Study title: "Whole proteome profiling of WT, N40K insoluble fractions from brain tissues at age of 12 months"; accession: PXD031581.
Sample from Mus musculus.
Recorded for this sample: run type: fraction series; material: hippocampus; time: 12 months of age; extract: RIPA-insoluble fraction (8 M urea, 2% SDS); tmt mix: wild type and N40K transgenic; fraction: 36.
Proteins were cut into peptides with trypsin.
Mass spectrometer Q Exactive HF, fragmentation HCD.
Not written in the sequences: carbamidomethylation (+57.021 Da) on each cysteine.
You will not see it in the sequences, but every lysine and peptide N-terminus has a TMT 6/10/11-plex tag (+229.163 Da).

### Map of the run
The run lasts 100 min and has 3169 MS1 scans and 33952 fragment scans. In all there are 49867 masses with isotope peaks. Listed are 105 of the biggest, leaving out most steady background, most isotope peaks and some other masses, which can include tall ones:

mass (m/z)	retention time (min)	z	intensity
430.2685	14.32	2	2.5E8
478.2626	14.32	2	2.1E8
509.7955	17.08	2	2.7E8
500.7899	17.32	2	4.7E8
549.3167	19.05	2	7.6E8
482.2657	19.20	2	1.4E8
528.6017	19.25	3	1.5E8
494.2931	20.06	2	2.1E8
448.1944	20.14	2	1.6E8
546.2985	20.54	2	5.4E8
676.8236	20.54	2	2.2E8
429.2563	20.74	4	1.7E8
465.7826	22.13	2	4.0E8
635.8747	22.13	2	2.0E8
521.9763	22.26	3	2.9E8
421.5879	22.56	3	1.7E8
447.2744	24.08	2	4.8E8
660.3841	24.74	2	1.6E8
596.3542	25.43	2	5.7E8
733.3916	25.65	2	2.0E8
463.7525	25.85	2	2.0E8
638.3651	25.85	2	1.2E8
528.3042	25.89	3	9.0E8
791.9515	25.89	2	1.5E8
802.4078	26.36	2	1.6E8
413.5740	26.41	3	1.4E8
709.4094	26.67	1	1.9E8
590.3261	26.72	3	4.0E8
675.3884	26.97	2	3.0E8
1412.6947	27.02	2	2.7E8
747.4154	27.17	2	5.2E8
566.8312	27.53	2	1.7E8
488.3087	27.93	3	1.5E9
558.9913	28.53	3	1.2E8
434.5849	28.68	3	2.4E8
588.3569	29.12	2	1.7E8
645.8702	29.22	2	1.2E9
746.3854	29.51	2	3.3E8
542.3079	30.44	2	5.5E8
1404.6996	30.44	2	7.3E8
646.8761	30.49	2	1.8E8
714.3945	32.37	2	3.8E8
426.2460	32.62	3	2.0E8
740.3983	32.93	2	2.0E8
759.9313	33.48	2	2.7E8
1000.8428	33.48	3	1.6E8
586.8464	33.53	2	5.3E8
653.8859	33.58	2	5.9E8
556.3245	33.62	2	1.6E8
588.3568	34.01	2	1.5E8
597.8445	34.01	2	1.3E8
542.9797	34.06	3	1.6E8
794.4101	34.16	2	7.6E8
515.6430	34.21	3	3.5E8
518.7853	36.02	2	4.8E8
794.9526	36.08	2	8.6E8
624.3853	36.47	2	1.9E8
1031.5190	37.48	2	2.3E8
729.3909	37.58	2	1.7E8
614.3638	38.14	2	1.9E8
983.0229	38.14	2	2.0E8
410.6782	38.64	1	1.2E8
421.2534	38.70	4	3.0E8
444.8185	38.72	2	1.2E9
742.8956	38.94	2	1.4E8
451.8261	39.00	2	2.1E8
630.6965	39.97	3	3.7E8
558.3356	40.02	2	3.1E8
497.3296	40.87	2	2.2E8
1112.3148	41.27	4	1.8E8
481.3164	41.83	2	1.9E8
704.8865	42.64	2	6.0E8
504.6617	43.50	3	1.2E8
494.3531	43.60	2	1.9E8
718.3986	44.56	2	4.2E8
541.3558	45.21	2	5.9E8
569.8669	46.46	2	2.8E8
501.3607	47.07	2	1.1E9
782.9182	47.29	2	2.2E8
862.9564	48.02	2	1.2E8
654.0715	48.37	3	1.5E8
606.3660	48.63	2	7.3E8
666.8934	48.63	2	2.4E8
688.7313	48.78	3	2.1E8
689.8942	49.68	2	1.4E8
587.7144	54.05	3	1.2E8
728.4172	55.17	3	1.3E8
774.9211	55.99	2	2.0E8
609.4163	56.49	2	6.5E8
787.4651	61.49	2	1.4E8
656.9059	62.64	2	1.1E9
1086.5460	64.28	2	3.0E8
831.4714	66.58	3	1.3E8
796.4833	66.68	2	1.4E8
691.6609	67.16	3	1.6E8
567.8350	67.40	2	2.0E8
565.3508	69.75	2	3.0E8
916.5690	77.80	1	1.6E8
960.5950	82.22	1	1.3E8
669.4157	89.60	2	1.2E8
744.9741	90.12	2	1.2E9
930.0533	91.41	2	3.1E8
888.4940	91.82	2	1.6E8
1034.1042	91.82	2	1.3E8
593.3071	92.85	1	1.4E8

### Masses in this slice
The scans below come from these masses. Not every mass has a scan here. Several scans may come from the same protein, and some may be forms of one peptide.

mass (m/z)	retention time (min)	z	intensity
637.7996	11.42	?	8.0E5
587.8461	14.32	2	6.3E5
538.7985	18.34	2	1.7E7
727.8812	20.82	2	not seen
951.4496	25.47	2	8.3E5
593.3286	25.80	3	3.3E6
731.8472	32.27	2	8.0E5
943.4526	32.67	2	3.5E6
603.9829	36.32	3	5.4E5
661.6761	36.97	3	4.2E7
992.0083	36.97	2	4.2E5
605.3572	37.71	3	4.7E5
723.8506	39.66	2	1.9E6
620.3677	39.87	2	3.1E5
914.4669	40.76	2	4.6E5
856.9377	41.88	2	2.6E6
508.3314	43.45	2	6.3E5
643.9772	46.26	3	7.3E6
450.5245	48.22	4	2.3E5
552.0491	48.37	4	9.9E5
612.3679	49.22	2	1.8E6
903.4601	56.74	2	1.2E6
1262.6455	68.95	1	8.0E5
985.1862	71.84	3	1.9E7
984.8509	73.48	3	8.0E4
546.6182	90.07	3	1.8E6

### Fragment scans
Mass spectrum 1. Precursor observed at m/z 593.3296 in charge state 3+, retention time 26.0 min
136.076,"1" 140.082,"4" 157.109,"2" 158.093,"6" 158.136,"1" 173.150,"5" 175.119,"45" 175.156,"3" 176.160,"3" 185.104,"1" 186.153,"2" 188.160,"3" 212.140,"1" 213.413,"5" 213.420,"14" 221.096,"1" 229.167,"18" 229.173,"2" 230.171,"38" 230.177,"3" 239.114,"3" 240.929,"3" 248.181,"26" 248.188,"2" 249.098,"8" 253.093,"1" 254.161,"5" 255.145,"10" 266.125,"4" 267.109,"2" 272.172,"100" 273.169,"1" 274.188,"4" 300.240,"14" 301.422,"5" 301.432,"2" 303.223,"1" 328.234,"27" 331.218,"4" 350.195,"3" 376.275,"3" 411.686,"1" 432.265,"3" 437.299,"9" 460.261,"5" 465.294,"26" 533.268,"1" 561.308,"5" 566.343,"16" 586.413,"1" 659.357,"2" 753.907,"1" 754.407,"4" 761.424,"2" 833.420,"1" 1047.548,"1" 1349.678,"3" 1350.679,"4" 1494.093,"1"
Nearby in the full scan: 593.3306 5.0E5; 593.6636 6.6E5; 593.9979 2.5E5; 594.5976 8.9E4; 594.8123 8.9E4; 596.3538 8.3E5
Putative peptide: TETLSSGKEDPR, probability 0.99
From: G protein-regulated inducer of neurite outgrowth 1 (Gprin1, Q3UNH4)
Assignments: y1 = 175.119 | y2 = 272.172 | b1 = 331.218 | b2 = 460.261 | b3 = 561.308 | b5 = 761.424 | b10^2 = 753.907 | y1-18 = 157.109 | y1-17 = 158.093 | y2-18 = 254.161 | y2-17 = 255.145 | a1 = 303.223 | a2 = 432.265 | internal-GKED = 659.357 | tag ion = 230.171

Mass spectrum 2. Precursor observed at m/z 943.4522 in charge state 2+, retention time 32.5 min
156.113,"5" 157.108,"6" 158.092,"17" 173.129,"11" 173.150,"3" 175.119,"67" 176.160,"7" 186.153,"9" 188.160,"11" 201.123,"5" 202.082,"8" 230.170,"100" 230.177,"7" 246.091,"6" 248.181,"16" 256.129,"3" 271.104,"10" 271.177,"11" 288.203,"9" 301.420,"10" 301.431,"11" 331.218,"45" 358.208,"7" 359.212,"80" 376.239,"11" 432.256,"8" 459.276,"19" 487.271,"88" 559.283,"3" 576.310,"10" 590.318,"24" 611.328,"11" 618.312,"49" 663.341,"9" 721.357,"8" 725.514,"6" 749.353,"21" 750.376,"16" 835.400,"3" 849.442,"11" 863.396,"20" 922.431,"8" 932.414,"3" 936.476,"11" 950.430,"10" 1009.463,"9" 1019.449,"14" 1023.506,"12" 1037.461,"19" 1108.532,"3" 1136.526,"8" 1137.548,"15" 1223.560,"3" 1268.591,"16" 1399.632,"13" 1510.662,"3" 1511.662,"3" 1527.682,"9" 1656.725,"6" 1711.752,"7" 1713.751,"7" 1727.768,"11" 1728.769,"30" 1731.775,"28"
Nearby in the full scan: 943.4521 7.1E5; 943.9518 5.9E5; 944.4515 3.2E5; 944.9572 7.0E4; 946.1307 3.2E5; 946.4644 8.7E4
Putative peptide: EQMMNSSVSSGSGSLR, probability 0.99
From: Disks large homolog 1 (Dlg1, Q811D0)
Assignments: y1 = 175.119 | y2 = 288.203 | y4 = 432.256 | y6 = 576.310 | y7 = 663.341 | y8 = 750.376 | y9 = 849.442 | y10 = 936.476 | y11 = 1023.506 | y12 = 1137.548 | y13 = 1268.591 | y14 = 1399.632 | y15 = 1527.682 | b1 = 359.212 | b2 = 487.271 | b3 = 618.312 | b4 = 749.353 | b5 = 863.396 | b6 = 950.430 | b7 = 1037.461 | b8 = 1136.526 | b9 = 1223.560 | b13 = 1511.662 | y1-18 = 157.108 | y1-17 = 158.092 | y2-17 = 271.177 | y3-17 = 358.208 | y6-17 = 559.283 | y15-17 = 1510.662 | b6-18 = 932.414 | b7-18 = 1019.449 | a1 = 331.218 | a2 = 459.276 | a3 = 590.318 | a4 = 721.357 | a5 = 835.400 | a6 = 922.431 | a7 = 1009.463 | a8 = 1108.532 | internal-SL-28 = 173.129 | internal-SL = 201.123 | internal-NS = 202.082 | internal-MN = 246.091 | tag ion = 230.170

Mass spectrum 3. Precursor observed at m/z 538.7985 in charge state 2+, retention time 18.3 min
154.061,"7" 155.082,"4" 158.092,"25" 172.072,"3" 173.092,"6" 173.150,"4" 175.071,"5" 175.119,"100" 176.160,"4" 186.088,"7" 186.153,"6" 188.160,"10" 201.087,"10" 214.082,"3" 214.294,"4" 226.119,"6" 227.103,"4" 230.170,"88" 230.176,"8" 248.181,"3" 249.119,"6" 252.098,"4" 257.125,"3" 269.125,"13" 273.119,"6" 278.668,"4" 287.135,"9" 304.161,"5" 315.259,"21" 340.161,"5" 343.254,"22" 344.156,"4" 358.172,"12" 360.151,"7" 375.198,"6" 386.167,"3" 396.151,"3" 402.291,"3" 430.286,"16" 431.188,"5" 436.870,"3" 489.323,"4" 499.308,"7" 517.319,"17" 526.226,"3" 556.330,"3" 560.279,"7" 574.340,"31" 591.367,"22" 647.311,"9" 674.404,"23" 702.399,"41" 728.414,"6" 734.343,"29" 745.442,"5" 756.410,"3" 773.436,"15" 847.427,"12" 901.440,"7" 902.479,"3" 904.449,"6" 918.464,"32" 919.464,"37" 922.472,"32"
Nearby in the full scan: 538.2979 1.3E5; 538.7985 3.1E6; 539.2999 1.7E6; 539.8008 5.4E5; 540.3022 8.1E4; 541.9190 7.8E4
Putative peptide: LSSGQAER, probability 0.99
From: G protein-regulated inducer of neurite outgrowth 1 (Gprin1, Q3UNH4)
Assignments: y1 = 175.119 | y2 = 304.161 | y3 = 375.198 | y5 = 560.279 | y6 = 647.311 | y7 = 734.343 | b1 = 343.254 | b2 = 430.286 | b3 = 517.319 | b4 = 574.340 | b5 = 702.399 | b6 = 773.436 | b7 = 902.479 | y1-17 = 158.092 | y2-17 = 287.135 | y3-17 = 358.172 | b3-18 = 499.308 | b4-18 = 556.330 | b6-17 = 756.410 | a1 = 315.259 | a2 = 402.291 | a3 = 489.323 | a5 = 674.404 | a6 = 745.442 | internal-AE-28 = 173.092 | internal-SS = 175.071 | internal-GQ = 186.088 | internal-AE = 201.087 | internal-GQA = 257.125 | internal-SGQ = 273.119 | internal-SGQA = 344.156 | internal-SSGQ = 360.151 | internal-GQAE = 386.167 | tag ion = 230.170

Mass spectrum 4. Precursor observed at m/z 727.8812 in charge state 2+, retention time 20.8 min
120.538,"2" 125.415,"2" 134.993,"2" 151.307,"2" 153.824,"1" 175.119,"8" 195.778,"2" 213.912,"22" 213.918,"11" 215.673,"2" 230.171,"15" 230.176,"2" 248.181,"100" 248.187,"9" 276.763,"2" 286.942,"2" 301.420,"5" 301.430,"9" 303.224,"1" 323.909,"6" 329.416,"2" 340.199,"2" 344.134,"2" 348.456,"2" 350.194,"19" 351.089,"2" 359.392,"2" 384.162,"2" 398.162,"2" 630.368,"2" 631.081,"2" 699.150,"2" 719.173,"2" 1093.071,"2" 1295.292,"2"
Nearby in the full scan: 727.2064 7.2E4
Putative peptide: unassigned

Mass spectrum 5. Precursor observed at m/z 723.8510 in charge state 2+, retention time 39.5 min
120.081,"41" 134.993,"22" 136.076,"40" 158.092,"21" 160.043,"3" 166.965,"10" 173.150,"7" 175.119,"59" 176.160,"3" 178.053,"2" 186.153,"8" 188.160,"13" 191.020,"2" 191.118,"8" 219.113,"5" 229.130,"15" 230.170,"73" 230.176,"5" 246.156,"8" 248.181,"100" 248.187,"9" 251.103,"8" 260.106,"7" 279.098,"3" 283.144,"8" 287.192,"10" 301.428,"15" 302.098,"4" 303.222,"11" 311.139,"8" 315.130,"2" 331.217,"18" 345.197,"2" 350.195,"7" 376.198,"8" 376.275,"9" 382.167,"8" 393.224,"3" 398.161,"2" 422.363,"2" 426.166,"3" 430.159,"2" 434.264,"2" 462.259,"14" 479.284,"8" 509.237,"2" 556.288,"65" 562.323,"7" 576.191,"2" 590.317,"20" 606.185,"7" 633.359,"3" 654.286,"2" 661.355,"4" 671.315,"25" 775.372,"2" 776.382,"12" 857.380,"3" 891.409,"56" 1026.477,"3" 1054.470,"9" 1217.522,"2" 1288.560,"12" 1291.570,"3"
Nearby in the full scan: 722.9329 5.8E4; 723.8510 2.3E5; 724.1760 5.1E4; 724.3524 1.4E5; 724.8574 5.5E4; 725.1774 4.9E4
Putative peptide: TMQADDYFAR, probability 0.99
From: Signal-induced proliferation-associated 1-like protein 2 (Sipa1l2, Q80TE4)
Assignments: y1 = 175.119 | y2 = 246.156 | y3 = 393.224 | y4 = 556.288 | y5 = 671.315 | y7 = 857.380 | b1 = 331.217 | b2 = 462.259 | b3 = 590.317 | b4 = 661.355 | b5 = 776.382 | b6 = 891.409 | b7 = 1054.470 | y1-17 = 158.092 | y2-17 = 229.130 | y3-17 = 376.198 | y5-17 = 654.286 | a1 = 303.222 | a2 = 434.264 | a3 = 562.323 | a4 = 633.359 | a7 = 1026.477 | internal-FA-28 = 191.118 | internal-FA = 219.113 | internal-DY-28 = 251.103 | internal-MQ = 260.106 | internal-DY = 279.098 | internal-YF-28 = 283.144 | internal-ADD = 302.098 | internal-YF = 311.139 | internal-QAD = 315.130 | internal-DYF = 426.166 | internal-QADD = 430.159 | imm. F = 120.081 | imm. Y = 136.076 | tag ion = 230.170

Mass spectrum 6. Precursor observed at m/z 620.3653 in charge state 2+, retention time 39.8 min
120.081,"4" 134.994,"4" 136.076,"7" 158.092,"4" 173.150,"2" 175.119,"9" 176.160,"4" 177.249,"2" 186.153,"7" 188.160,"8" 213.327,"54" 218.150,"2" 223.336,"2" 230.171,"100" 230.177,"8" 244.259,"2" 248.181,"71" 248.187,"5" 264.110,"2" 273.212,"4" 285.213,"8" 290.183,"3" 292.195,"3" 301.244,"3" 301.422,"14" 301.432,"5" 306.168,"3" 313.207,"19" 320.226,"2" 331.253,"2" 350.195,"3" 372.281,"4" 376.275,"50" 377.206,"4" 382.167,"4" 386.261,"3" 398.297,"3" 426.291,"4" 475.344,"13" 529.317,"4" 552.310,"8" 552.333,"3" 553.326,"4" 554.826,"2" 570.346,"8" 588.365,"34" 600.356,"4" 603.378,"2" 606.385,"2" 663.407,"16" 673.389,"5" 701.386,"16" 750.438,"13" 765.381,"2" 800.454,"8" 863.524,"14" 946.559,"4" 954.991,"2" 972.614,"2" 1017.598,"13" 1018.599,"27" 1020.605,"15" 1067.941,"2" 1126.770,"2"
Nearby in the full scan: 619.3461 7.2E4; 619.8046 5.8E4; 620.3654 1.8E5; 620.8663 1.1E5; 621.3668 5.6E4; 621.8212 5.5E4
Putative peptide: M[+15.9949]LSGMVK, probability 0.99
From: Lysine--tRNA ligase (Kars1, Q99MN1)
Assignments: y1 = 376.275 | y2 = 475.344 | y3 = 606.385 | y4 = 663.407 | y5 = 750.438 | y6 = 863.524 | b1 = 377.206 | b5 = 765.381 | b2-64 = 426.291 | b4-64 = 570.346 | b5-64 = 701.386 | b6-64 = 800.454 | prec-64^2 = 588.365 | tag ion = 230.171

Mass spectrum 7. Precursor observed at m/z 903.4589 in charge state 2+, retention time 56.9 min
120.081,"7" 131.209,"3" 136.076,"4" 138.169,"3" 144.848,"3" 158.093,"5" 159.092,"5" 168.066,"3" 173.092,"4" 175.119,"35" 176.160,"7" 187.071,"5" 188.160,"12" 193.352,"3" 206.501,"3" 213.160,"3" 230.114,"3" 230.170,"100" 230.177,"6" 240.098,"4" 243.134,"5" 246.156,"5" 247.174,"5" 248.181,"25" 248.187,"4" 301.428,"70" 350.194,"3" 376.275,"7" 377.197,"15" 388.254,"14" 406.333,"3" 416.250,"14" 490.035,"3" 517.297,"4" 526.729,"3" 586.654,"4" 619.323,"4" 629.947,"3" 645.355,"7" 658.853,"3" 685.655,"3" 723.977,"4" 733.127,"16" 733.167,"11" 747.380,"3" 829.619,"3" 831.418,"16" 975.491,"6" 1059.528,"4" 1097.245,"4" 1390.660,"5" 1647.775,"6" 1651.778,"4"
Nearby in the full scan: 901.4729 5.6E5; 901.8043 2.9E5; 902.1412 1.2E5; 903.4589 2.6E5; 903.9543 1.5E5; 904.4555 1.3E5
Putative peptide: WTQGEVEQLEMAR, probability 0.99
From: Protein KIBRA (Wwc1, Q5SXA9)
Assignments: y1 = 175.119 | y2 = 246.156 | y3 = 377.197 | y5 = 619.323 | y6 = 747.380 | y8 = 975.491 | y12 = 1390.660 | b1 = 416.250 | b2 = 517.297 | b3 = 645.355 | b5 = 831.418 | b7 = 1059.528 | y1-17 = 158.093 | a1 = 388.254 | imm. W = 159.092 | tag ion = 230.170

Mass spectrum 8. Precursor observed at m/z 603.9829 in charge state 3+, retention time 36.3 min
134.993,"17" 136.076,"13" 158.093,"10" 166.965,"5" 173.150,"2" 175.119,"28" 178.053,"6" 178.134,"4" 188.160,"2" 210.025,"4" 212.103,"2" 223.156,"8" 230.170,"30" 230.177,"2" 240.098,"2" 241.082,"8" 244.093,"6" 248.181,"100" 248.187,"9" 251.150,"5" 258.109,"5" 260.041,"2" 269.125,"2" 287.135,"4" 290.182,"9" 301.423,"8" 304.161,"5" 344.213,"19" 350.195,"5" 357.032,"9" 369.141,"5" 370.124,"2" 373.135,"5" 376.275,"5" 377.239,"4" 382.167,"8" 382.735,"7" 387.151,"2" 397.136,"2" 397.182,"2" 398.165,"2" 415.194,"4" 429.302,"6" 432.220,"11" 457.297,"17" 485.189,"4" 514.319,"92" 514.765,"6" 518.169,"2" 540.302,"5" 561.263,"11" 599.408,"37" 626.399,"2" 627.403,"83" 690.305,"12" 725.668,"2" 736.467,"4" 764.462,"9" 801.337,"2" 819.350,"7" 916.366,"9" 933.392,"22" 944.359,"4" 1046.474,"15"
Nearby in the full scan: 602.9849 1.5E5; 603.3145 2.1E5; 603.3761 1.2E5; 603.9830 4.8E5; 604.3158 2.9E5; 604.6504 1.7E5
Putative peptide: NLGLHINEEEQER, probability 0.99
From: Cilia- and flagella-associated protein 90 (Cfap90, Q9DAR0)
Assignments: y1 = 175.119 | y2 = 304.161 | y3 = 432.220 | y4 = 561.263 | y5 = 690.305 | y6 = 819.350 | y7 = 933.392 | y8 = 1046.474 | b1 = 344.213 | b2 = 457.297 | b3 = 514.319 | b4 = 627.403 | b5 = 764.462 | b5^2 = 382.735 | y1-17 = 158.093 | y2-17 = 287.135 | y3-17 = 415.194 | y6-18 = 801.337 | y7-17 = 916.366 | a2 = 429.302 | a4 = 599.408 | a5 = 736.467 | internal-LH-28 = 223.156 | internal-EQ-18 = 240.098 | internal-NE = 244.093 | internal-LH = 251.150 | internal-EQ = 258.109 | internal-EEQ-18 = 369.141 | internal-NEE = 373.135 | internal-EEQ = 387.151 | tag ion = 230.170

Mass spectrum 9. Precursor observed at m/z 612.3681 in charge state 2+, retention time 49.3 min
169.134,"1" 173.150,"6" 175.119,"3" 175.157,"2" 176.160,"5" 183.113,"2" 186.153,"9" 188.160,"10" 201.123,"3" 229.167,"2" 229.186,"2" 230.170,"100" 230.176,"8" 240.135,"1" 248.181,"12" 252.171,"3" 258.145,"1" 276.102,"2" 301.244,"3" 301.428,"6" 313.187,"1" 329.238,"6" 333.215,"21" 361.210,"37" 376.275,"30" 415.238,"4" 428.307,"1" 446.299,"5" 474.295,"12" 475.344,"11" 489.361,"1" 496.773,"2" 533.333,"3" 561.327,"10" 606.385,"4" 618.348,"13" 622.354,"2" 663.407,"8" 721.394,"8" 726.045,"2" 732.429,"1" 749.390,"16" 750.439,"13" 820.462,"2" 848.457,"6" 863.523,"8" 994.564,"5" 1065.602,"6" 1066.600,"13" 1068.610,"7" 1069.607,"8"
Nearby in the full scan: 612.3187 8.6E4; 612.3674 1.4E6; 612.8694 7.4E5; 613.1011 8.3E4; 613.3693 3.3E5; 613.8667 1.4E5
Against scan 6, the neutral mass is about 15.99 Da lighter. Recurring here: that scan's y1, y2, y3, y4, y5 and y6. Shifted by that mass: scan 6's b1 to 361.210, b5 to 749.390.
Putative peptide: MLSGMVK, probability 0.99
From: Lysine--tRNA ligase (Kars1, Q99MN1)
Assignments: y1 = 376.275 | y2 = 475.344 | y3 = 606.385 | y4 = 663.407 | y5 = 750.439 | y6 = 863.523 | b1 = 361.210 | b2 = 474.295 | b3 = 561.327 | b4 = 618.348 | b5 = 749.390 | b6 = 848.457 | y5-18 = 732.429 | a1 = 333.215 | a2 = 446.299 | a3 = 533.333 | a5 = 721.394 | a6 = 820.462 | internal-LS-18 = 183.113 | internal-LS = 201.123 | internal-LSG-18 = 240.135 | internal-LSG = 258.145 | internal-SGM = 276.102 | tag ion = 230.170

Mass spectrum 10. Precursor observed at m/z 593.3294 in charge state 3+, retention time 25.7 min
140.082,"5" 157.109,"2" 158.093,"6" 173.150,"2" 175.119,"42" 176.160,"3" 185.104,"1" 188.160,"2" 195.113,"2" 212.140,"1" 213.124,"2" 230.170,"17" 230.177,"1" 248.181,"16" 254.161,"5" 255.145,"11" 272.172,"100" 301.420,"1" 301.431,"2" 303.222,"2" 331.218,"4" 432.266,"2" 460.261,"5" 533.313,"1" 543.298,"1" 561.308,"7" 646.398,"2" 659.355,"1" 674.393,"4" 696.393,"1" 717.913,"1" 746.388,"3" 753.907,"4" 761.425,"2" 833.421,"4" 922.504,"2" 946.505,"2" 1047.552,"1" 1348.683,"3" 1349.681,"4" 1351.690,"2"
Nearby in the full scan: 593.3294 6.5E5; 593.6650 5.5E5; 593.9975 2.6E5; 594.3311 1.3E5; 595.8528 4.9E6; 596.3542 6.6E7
Same precursor as scan 1 and at about the same time. The peaks in common include scan 1's b1, b2, b3, b5, b10^2, y1 and y2.
Putative peptide: TETLSSGKEDPR, probability 0.99
From: G protein-regulated inducer of neurite outgrowth 1 (Gprin1, Q3UNH4)
Assignments: y1 = 175.119 | y2 = 272.172 | b1 = 331.218 | b2 = 460.261 | b3 = 561.308 | b4 = 674.393 | b5 = 761.425 | b9^2 = 696.393 | b10^2 = 753.907 | y1-18 = 157.109 | y1-17 = 158.093 | y2-18 = 254.161 | y2-17 = 255.145 | b3-18 = 543.298 | a1 = 303.222 | a2 = 432.266 | a3 = 533.313 | a4 = 646.398 | internal-GKED = 659.355 | tag ion = 230.170

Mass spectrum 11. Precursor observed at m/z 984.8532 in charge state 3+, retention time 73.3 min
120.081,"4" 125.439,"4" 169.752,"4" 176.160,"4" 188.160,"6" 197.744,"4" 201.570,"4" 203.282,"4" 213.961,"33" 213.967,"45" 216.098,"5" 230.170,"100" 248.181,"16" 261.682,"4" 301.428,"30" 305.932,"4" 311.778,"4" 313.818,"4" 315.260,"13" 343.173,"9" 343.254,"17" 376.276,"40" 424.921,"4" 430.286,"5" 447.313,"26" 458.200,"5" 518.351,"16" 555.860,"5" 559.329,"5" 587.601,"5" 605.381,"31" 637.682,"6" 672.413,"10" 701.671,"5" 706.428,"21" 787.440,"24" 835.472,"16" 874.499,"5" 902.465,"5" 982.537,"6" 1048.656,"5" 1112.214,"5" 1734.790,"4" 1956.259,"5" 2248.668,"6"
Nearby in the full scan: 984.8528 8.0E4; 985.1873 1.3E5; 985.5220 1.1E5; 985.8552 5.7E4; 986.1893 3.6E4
Putative peptide: LSELDDRADALQAGASQFETSAAK, probability 0.99
From: Vesicle-associated membrane protein 3 (Vamp3, P63024) (or a close relative)
Assignments: y1 = 376.276 | y2 = 447.313 | y3 = 518.351 | y4 = 605.381 | y5 = 706.428 | y6 = 835.472 | y7 = 982.537 | b1 = 343.254 | b2 = 430.286 | b3 = 559.329 | b4 = 672.413 | b5 = 787.440 | b6 = 902.465 | a1 = 315.260 | internal-SQ = 216.098 | internal-DRA = 343.173 | internal-DDRA = 458.200 | imm. F = 120.081 | tag ion = 230.170

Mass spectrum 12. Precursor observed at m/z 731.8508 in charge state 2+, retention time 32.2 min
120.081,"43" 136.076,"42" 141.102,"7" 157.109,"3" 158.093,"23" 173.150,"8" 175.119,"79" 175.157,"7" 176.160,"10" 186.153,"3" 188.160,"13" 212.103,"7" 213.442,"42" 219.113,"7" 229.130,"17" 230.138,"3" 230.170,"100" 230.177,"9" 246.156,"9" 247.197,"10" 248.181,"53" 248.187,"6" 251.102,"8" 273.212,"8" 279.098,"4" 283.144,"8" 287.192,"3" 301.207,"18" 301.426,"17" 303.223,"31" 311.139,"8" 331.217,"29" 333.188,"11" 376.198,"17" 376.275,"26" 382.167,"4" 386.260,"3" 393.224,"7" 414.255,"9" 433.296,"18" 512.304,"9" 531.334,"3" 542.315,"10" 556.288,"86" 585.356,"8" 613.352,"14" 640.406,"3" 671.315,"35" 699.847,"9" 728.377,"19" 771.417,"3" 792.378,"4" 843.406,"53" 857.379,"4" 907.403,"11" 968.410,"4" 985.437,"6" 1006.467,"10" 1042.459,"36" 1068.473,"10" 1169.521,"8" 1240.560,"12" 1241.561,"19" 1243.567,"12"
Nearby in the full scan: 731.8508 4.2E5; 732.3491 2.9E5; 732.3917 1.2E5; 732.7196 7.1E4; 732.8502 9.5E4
Relative to scan 5, the neutral mass is about 16.00 Da heavier. Shared peaks include that scan's b1, y1, y2, y3, y4, y5 and y7. Shifted by that mass: scan 5's b5 to 792.378, b6 to 907.403.
Putative peptide: TM[+15.9949]QADDYFAR, probability 0.90
From: Signal-induced proliferation-associated 1-like protein 2 (Sipa1l2, Q80TE4)
Assignments: y1 = 175.119 | y2 = 246.156 | y3 = 393.224 | y4 = 556.288 | y5 = 671.315 | y7 = 857.379 | y8 = 985.437 | b1 = 331.217 | b5 = 792.378 | b6 = 907.403 | y1-18 = 157.109 | y1-17 = 158.093 | y2-17 = 229.130 | y3-17 = 376.198 | y8-17 = 968.410 | y9-64 = 1068.473 | b2-64 = 414.255 | b3-64 = 542.315 | b4-64 = 613.352 | b5-64 = 728.377 | b6-64 = 843.406 | b7-64 = 1006.467 | a1 = 303.223 | prec-64^2 = 699.847 | imm. F = 120.081 | imm. Y = 136.076 | tag ion = 230.170

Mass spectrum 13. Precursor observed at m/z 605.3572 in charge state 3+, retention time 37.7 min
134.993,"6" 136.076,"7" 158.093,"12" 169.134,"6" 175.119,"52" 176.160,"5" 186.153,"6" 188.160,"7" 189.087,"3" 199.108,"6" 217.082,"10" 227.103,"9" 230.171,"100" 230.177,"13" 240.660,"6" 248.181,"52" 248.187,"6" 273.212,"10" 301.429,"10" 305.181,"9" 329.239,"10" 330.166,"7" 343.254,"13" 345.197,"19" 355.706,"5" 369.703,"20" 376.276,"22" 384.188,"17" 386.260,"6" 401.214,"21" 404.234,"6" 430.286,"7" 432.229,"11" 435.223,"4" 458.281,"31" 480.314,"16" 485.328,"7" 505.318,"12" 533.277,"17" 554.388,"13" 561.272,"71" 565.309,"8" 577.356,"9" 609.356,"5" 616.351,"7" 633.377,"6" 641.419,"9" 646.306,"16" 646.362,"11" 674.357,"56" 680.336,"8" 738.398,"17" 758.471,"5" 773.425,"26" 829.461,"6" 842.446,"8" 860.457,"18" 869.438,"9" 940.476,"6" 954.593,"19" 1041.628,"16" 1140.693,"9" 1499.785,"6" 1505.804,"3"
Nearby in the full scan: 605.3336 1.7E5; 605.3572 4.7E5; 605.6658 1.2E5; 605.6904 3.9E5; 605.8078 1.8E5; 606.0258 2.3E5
Putative peptide: N[+0.9840]SELVSPVKPER, probability 0.99
From: G protein-regulated inducer of neurite outgrowth 1 (Gprin1, Q3UNH4)
Assignments: y1 = 175.119 | y3 = 401.214 | y4 = 758.471 | y6 = 954.593 | y7 = 1041.628 | y8 = 1140.693 | b1 = 345.197 | b2 = 432.229 | b3 = 561.272 | b4 = 674.357 | b5 = 773.425 | b6 = 860.457 | y1-17 = 158.093 | y3-17 = 384.188 | b6-18 = 842.446 | b7-17 = 940.476 | a2 = 404.234 | a3 = 533.277 | a4 = 646.362 | internal-SE-28 = 189.087 | internal-PE-28 = 199.108 | internal-SE = 217.082 | internal-PE = 227.103 | internal-SEL = 330.166 | internal-PVK = 554.388 | internal-SPVK = 641.419 | tag ion = 230.171

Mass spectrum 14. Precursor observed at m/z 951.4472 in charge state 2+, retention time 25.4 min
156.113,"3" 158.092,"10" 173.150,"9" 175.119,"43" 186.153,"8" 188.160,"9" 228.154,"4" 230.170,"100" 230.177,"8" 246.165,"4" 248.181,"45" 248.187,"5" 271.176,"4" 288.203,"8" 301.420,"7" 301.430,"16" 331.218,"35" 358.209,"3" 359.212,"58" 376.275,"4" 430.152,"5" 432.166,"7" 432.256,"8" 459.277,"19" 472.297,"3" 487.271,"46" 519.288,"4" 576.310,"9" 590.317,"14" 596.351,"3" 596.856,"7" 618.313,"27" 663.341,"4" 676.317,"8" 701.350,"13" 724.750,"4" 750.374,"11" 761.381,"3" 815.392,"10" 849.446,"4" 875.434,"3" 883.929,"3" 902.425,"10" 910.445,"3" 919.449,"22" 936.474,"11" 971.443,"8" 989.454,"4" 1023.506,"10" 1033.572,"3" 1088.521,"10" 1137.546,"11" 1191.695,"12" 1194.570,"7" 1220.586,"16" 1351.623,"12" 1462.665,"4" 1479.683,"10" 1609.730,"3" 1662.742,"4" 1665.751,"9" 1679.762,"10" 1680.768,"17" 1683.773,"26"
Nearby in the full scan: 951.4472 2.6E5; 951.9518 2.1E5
Relative to scan 2, the neutral mass is about 15.99 Da heavier. Recurring here: scan 2's y4, y6, y7, y8, y9, y10, y11 and y12.
Putative peptide: EQMM[+15.9949]NSSVSSGSGSLR, probability 0.99
From: Disks large homolog 1 (Dlg1, Q811D0)
Assignments: y1 = 175.119 | y2 = 288.203 | y4 = 432.256 | y5 = 519.288 | y6 = 576.310 | y7 = 663.341 | y8 = 750.374 | y9 = 849.446 | y10 = 936.474 | y11 = 1023.506 | y12 = 1137.546 | b1 = 359.212 | b2 = 487.271 | b3 = 618.313 | y1-17 = 158.092 | y2-17 = 271.176 | y3-17 = 358.209 | y10-17 = 919.449 | y13-64 = 1220.586 | y14-64 = 1351.623 | y15-64 = 1479.683 | b4-64 = 701.350 | b5-64 = 815.392 | b6-64 = 902.425 | b7-64 = 989.454 | b8-64 = 1088.521 | a1 = 331.218 | a2 = 459.277 | a3 = 590.317 | tag ion = 230.170

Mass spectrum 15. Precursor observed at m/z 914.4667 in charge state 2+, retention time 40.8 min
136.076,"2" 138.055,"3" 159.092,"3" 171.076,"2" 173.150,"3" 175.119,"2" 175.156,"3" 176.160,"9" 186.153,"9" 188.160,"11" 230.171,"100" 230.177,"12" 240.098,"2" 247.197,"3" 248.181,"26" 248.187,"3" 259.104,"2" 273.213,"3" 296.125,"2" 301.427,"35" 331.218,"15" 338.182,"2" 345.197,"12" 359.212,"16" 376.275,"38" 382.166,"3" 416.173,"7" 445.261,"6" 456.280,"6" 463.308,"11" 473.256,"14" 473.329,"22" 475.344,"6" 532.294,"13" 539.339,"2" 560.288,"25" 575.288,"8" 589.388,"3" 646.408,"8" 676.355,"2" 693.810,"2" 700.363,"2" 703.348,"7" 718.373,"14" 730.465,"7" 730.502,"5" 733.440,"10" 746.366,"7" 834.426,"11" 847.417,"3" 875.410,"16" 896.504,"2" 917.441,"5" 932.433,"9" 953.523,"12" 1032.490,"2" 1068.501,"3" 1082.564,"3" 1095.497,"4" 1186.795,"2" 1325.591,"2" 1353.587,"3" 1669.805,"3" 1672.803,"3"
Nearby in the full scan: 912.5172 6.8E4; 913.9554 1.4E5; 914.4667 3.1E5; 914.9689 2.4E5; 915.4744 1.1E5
Putative peptide: ENSWEGYSGNVK, probability 0.99
From: Protein phosphatase 1E (Ppm1e, Q80TL0)
Assignments: y1 = 376.275 | y2 = 475.344 | y3 = 589.388 | y4 = 646.408 | y5 = 733.440 | y6 = 896.504 | y7 = 953.523 | y8 = 1082.564 | b1 = 359.212 | b2 = 473.256 | b3 = 560.288 | b4 = 746.366 | b5 = 875.410 | b6 = 932.433 | b7 = 1095.497 | b10 = 1353.587 | a1 = 331.218 | a2 = 445.261 | a3 = 532.294 | a4 = 718.373 | a5 = 847.417 | a10 = 1325.591 | internal-SGN = 259.104 | imm. Y = 136.076 | imm. W = 159.092 | tag ion = 230.171

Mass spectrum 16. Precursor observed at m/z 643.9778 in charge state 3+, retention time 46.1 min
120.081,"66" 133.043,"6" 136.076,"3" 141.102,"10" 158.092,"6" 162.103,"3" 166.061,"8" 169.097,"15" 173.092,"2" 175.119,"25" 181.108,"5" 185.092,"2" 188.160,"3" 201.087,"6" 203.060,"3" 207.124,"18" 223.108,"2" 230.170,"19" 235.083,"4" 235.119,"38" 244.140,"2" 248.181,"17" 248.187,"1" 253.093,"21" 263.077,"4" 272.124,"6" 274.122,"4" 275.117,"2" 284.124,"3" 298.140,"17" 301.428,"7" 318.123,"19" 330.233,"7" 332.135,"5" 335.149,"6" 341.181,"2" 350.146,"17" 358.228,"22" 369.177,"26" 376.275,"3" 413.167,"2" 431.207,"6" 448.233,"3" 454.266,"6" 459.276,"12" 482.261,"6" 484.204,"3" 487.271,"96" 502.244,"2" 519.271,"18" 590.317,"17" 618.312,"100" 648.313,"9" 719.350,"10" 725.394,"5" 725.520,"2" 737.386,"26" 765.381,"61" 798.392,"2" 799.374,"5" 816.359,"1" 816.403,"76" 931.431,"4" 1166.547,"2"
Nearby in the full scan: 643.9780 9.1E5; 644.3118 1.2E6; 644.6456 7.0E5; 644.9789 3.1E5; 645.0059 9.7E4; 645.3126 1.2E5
Putative peptide: QEMFPHDPAEALCR, probability 0.99
From: Protein phosphatase 1E (Ppm1e, Q80TL0)
Assignments: y1 = 175.119 | y2 = 335.149 | y3 = 448.233 | y4 = 519.271 | y5 = 648.313 | y6 = 719.350 | y7 = 816.403 | y8 = 931.431 | b1 = 358.228 | b2 = 487.271 | b3 = 618.312 | b4 = 765.381 | b12^2 = 798.392 | y1-17 = 158.092 | y2-17 = 318.123 | y3-17 = 431.207 | y4-17 = 502.244 | y7-17 = 799.374 | a1 = 330.233 | a2 = 459.276 | a3 = 590.317 | a4 = 737.386 | internal-PA-28 = 141.102 | internal-PA = 169.097 | internal-AE-28 = 173.092 | internal-AE = 201.087 | internal-PH-28 = 207.124 | internal-PH = 235.119 | internal-HD = 253.093 | internal-AEA = 272.124 | internal-LC = 274.122 | internal-DPA = 284.124 | internal-PAE = 298.140 | internal-PHD = 350.146 | internal-PAEA = 369.177 | internal-DPAE = 413.167 | internal-PAEAL = 482.261 | imm. F = 120.081 | imm. C(cam) = 133.043 | tag ion = 230.170

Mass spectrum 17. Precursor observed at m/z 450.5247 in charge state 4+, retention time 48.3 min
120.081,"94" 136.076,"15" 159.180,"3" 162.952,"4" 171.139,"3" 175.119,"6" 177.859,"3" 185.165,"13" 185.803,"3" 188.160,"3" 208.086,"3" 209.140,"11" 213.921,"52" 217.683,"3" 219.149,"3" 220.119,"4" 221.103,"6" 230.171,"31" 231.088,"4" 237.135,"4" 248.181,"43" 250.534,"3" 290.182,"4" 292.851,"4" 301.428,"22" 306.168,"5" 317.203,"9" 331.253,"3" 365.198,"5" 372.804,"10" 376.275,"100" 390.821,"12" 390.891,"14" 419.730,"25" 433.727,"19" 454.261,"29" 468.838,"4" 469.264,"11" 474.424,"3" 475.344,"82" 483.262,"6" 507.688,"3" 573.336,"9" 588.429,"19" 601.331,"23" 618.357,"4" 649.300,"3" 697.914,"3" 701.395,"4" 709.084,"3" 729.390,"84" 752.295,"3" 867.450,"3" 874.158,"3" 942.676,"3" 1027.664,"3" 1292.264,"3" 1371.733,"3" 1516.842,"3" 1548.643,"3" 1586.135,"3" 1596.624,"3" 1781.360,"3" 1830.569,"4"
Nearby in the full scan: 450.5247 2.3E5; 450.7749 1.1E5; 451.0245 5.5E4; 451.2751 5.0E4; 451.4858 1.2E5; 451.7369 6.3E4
Putative peptide: SHFQHVFVIVK, probability 0.99
From: Signal-induced proliferation-associated 1-like protein 2 (Sipa1l2, Q80TE4)
Assignments: y1 = 376.275 | y2 = 475.344 | y3 = 588.429 | b1 = 317.203 | b2 = 454.261 | b3 = 601.331 | b4 = 729.390 | b4^2 = 365.198 | b5^2 = 433.727 | b6^2 = 483.262 | a3 = 573.336 | a4 = 701.395 | internal-HV-28 = 209.140 | internal-HV = 237.135 | imm. F = 120.081 | tag ion = 230.171

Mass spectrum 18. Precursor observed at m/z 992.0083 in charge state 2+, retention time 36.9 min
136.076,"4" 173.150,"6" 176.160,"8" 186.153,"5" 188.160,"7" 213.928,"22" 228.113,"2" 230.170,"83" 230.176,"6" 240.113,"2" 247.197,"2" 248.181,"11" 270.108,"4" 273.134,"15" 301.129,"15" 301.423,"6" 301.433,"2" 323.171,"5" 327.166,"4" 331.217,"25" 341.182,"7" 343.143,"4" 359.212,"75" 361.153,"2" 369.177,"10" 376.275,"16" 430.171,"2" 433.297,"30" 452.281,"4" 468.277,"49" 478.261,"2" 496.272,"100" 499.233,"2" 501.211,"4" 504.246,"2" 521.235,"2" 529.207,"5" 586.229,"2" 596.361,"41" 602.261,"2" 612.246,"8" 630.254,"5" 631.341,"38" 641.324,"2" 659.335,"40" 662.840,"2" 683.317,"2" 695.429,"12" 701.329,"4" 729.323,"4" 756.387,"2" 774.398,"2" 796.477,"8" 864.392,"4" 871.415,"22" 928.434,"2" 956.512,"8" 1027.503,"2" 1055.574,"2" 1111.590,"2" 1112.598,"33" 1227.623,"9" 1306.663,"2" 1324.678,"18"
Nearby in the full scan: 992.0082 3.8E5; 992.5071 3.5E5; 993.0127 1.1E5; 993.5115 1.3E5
Putative peptide: EHYPN[+0.9840]GVCTVYGK, probability 0.99
From: F-actin-capping protein subunit alpha-2 (Capza2, P47754)
Assignments: y1 = 376.275 | y2 = 433.297 | y3 = 596.361 | y4 = 695.429 | y5 = 796.477 | y6 = 956.512 | y7 = 1055.574 | y8 = 1112.598 | y9 = 1227.623 | y10 = 1324.678 | y10^2 = 662.840 | b1 = 359.212 | b2 = 496.272 | b3 = 659.335 | b4 = 756.387 | b5 = 871.415 | b6 = 928.434 | b7 = 1027.503 | y10-18 = 1306.663 | b2-18 = 478.261 | b3-18 = 641.324 | a1 = 331.217 | a2 = 468.277 | a3 = 631.341 | internal-PN[+0.9840]G = 270.108 | internal-HY-28 = 273.134 | internal-HY = 301.129 | internal-VCT-18 = 343.143 | internal-VCT = 361.153 | internal-PN[+0.9840]GV = 369.177 | internal-PN[+0.9840]GVC = 529.207 | internal-PN[+0.9840]GVCT = 630.254 | imm. Y = 136.076 | tag ion = 230.170

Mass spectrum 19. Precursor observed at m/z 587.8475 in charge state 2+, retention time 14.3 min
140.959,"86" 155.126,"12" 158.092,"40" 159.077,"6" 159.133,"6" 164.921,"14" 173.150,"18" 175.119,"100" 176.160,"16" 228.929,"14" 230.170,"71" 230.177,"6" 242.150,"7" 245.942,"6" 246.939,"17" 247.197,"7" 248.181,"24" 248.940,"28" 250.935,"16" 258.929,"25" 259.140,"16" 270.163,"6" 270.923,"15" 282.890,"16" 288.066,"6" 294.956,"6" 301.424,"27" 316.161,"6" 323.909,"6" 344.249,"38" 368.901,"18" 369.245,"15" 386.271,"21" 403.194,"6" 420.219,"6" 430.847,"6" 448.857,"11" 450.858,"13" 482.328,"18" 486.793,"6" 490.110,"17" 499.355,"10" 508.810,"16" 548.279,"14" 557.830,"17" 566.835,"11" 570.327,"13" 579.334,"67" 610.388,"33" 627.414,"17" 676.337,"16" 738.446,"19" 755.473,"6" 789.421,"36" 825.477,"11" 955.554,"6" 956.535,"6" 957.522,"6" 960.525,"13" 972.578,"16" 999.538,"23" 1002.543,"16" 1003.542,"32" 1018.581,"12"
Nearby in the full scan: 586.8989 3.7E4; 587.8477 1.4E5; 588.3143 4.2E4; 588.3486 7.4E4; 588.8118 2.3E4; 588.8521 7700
Putative peptide: RLQQSGTR, probability 0.99
From: UAP56-interacting factor (Fyttd1, Q91Z49)
Assignments: y1 = 175.119 | y4 = 420.219 | y5 = 548.279 | y6 = 676.337 | y7 = 789.421 | b1 = 386.271 | b2 = 499.355 | b3 = 627.414 | b4 = 755.473 | y1-17 = 158.092 | y2-17 = 259.140 | y3-17 = 316.161 | y4-17 = 403.194 | b2-17 = 482.328 | b3-17 = 610.388 | b4-17 = 738.446 | b5-17 = 825.477 | prec-17^2 = 579.334 | tag ion = 230.170

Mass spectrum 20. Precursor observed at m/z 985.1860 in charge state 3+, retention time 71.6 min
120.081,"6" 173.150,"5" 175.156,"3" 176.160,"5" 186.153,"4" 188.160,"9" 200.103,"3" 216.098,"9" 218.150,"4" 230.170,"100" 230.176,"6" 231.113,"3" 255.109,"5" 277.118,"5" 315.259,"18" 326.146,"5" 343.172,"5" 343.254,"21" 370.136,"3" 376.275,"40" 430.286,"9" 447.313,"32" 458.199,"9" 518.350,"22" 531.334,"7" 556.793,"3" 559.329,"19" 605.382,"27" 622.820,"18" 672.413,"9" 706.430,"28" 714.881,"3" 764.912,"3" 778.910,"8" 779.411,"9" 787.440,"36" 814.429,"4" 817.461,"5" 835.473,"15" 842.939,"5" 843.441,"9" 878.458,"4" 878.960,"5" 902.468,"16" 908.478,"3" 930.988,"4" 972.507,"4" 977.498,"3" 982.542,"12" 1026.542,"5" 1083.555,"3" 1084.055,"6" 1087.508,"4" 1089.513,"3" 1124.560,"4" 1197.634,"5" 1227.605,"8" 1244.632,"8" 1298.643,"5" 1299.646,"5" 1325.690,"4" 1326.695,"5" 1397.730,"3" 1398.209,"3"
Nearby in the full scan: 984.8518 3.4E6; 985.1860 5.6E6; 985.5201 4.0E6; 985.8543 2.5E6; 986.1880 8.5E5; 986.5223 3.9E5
Putative peptide: LSELDDRADALQAGASQFETSAAK with an M+1 precursor, probability 0.90
From: Vesicle-associated membrane protein 3 (Vamp3, P63024) (or a close relative)
Assignments: y1 = 376.275 | y2 = 447.313 | y3 = 518.350 | y4 = 605.382 | y5 = 706.430 | y6 = 835.473 | y7 = 982.542 | y9 = 1197.634 | y11 = 1325.690 | y19^2 = 1083.555 | b1 = 343.254 | b2 = 430.286 | b3 = 559.329 | b4 = 672.413 | b5 = 787.440 | b6 = 902.468 | b9 = 1244.632 | b9^2 = 622.820 | b11^2 = 714.881 | b12^2 = 778.910 | b13^2 = 814.429 | b14^2 = 842.939 | b15^2 = 878.458 | y6-18 = 817.461 | b8-17^2 = 556.793 | b9-17 = 1227.605 | b10-17 = 1298.643 | b17-17^2 = 977.498 | a1 = 315.259 | a3 = 531.334 | internal-QA = 200.103 | internal-SQ = 216.098 | internal-FE = 277.118 | internal-DRA = 343.172 | internal-DDRA = 458.199 | imm. F = 120.081 | tag ion = 230.170 | b12^2 13C = 779.411 | b14^2 13C = 843.441 | b15^2 13C = 878.960 | y19^2 13C = 1084.055 | b10-17 13C = 1299.646 | y11 13C = 1326.695

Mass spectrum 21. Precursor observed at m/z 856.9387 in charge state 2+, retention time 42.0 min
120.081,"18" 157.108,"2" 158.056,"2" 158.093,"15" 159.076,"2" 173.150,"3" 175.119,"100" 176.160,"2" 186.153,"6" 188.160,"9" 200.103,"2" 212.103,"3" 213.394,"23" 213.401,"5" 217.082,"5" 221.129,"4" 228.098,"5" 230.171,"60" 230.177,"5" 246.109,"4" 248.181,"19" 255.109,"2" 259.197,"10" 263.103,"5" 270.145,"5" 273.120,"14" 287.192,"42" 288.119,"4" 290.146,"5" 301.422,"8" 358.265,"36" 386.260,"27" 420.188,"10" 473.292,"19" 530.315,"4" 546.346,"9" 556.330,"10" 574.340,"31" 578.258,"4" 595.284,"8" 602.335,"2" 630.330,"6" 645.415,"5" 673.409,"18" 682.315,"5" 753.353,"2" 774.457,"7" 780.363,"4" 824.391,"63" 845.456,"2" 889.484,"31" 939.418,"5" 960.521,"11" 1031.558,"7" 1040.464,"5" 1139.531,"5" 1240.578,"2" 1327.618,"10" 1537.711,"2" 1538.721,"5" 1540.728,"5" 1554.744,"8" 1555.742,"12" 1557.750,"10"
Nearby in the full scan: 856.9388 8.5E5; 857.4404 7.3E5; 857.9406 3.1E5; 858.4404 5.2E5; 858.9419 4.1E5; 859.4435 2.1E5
Putative peptide: GVSTVTDAASGTFDR, probability 0.99
From: BCAS3 microtubule associated cell migration factor (Bcas3, Q8CCN5)
Assignments: y1 = 175.119 | y2 = 290.146 | y5 = 595.284 | y6 = 682.315 | y7 = 753.353 | y8 = 824.391 | y9 = 939.418 | y10 = 1040.464 | y11 = 1139.531 | y12 = 1240.578 | y13 = 1327.618 | b1 = 287.192 | b2 = 386.260 | b3 = 473.292 | b4 = 574.340 | b5 = 673.409 | b6 = 774.457 | b7 = 889.484 | b8 = 960.521 | b9 = 1031.558 | y1-18 = 157.108 | y1-17 = 158.093 | y2-17 = 273.120 | y3-17 = 420.188 | y5-17 = 578.258 | b4-18 = 556.330 | a1 = 259.197 | a2 = 358.265 | a4 = 546.346 | a5 = 645.415 | internal-AS = 159.076 | internal-TD = 217.082 | internal-SGT-18 = 228.098 | internal-SGT = 246.109 | internal-FD = 263.103 | internal-TDA = 288.119 | imm. F = 120.081 | tag ion = 230.171

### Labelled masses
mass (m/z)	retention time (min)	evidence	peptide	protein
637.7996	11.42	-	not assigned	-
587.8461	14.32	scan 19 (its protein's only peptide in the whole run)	RLQQSGTR	Fyttd1 (rests on one peptide)
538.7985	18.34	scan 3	LSSGQAER	Gprin1
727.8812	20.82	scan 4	not assigned	-
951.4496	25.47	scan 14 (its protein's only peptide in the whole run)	EQMM[+15.9949]NSSVSSGSGSLR	Dlg1 (rests on one peptide)
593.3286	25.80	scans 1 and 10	TETLSSGKEDPR	Gprin1
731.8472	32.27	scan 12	TM[+15.9949]QADDYFAR	Sipa1l2
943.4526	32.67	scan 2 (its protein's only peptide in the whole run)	EQMMNSSVSSGSGSLR	Dlg1 (rests on one peptide)
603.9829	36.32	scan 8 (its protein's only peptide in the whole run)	NLGLHINEEEQER	Cfap90 (rests on one peptide)
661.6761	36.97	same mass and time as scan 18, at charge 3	EHYPN[+0.9840]GVCTVYGK	Capza2
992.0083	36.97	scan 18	EHYPN[+0.9840]GVCTVYGK	Capza2
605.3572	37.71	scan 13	N[+0.9840]SELVSPVKPER	Gprin1
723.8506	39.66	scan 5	TMQADDYFAR	Sipa1l2
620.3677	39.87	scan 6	M[+15.9949]LSGMVK	Kars1
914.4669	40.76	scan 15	ENSWEGYSGNVK	Ppm1e
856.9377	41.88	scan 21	GVSTVTDAASGTFDR	Bcas3
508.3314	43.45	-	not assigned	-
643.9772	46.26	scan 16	QEMFPHDPAEALCR	Ppm1e
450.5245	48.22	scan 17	SHFQHVFVIVK	Sipa1l2
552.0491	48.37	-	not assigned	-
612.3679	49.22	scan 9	MLSGMVK	Kars1
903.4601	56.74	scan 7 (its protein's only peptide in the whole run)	WTQGEVEQLEMAR	Wwc1 (rests on one peptide)
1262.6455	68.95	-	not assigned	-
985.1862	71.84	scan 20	LSELDDRADALQAGASQFETSAAK with an M+1 precursor	Vamp3 (or a close relative)
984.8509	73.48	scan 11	LSELDDRADALQAGASQFETSAAK	Vamp3 (or a close relative)
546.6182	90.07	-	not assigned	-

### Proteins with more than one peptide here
- Scans 1, 3, 10 and 13: 3 peptides of G protein-regulated inducer of neurite outgrowth 1 (Gprin1, Q3UNH4). These scans cover residues 364-383 and 389-400 of its 932 residues.
- Scans 5, 12 and 17: 2 peptides of Signal-induced proliferation-associated 1-like protein 2 (Sipa1l2, Q80TE4). These scans cover residues 27-36 and 727-737 of its 1722 residues.
- Scans 15 and 16: 2 peptides of Protein phosphatase 1E (Ppm1e, Q80TL0). These scans cover residues 292-305 and 720-731 of its 749 residues.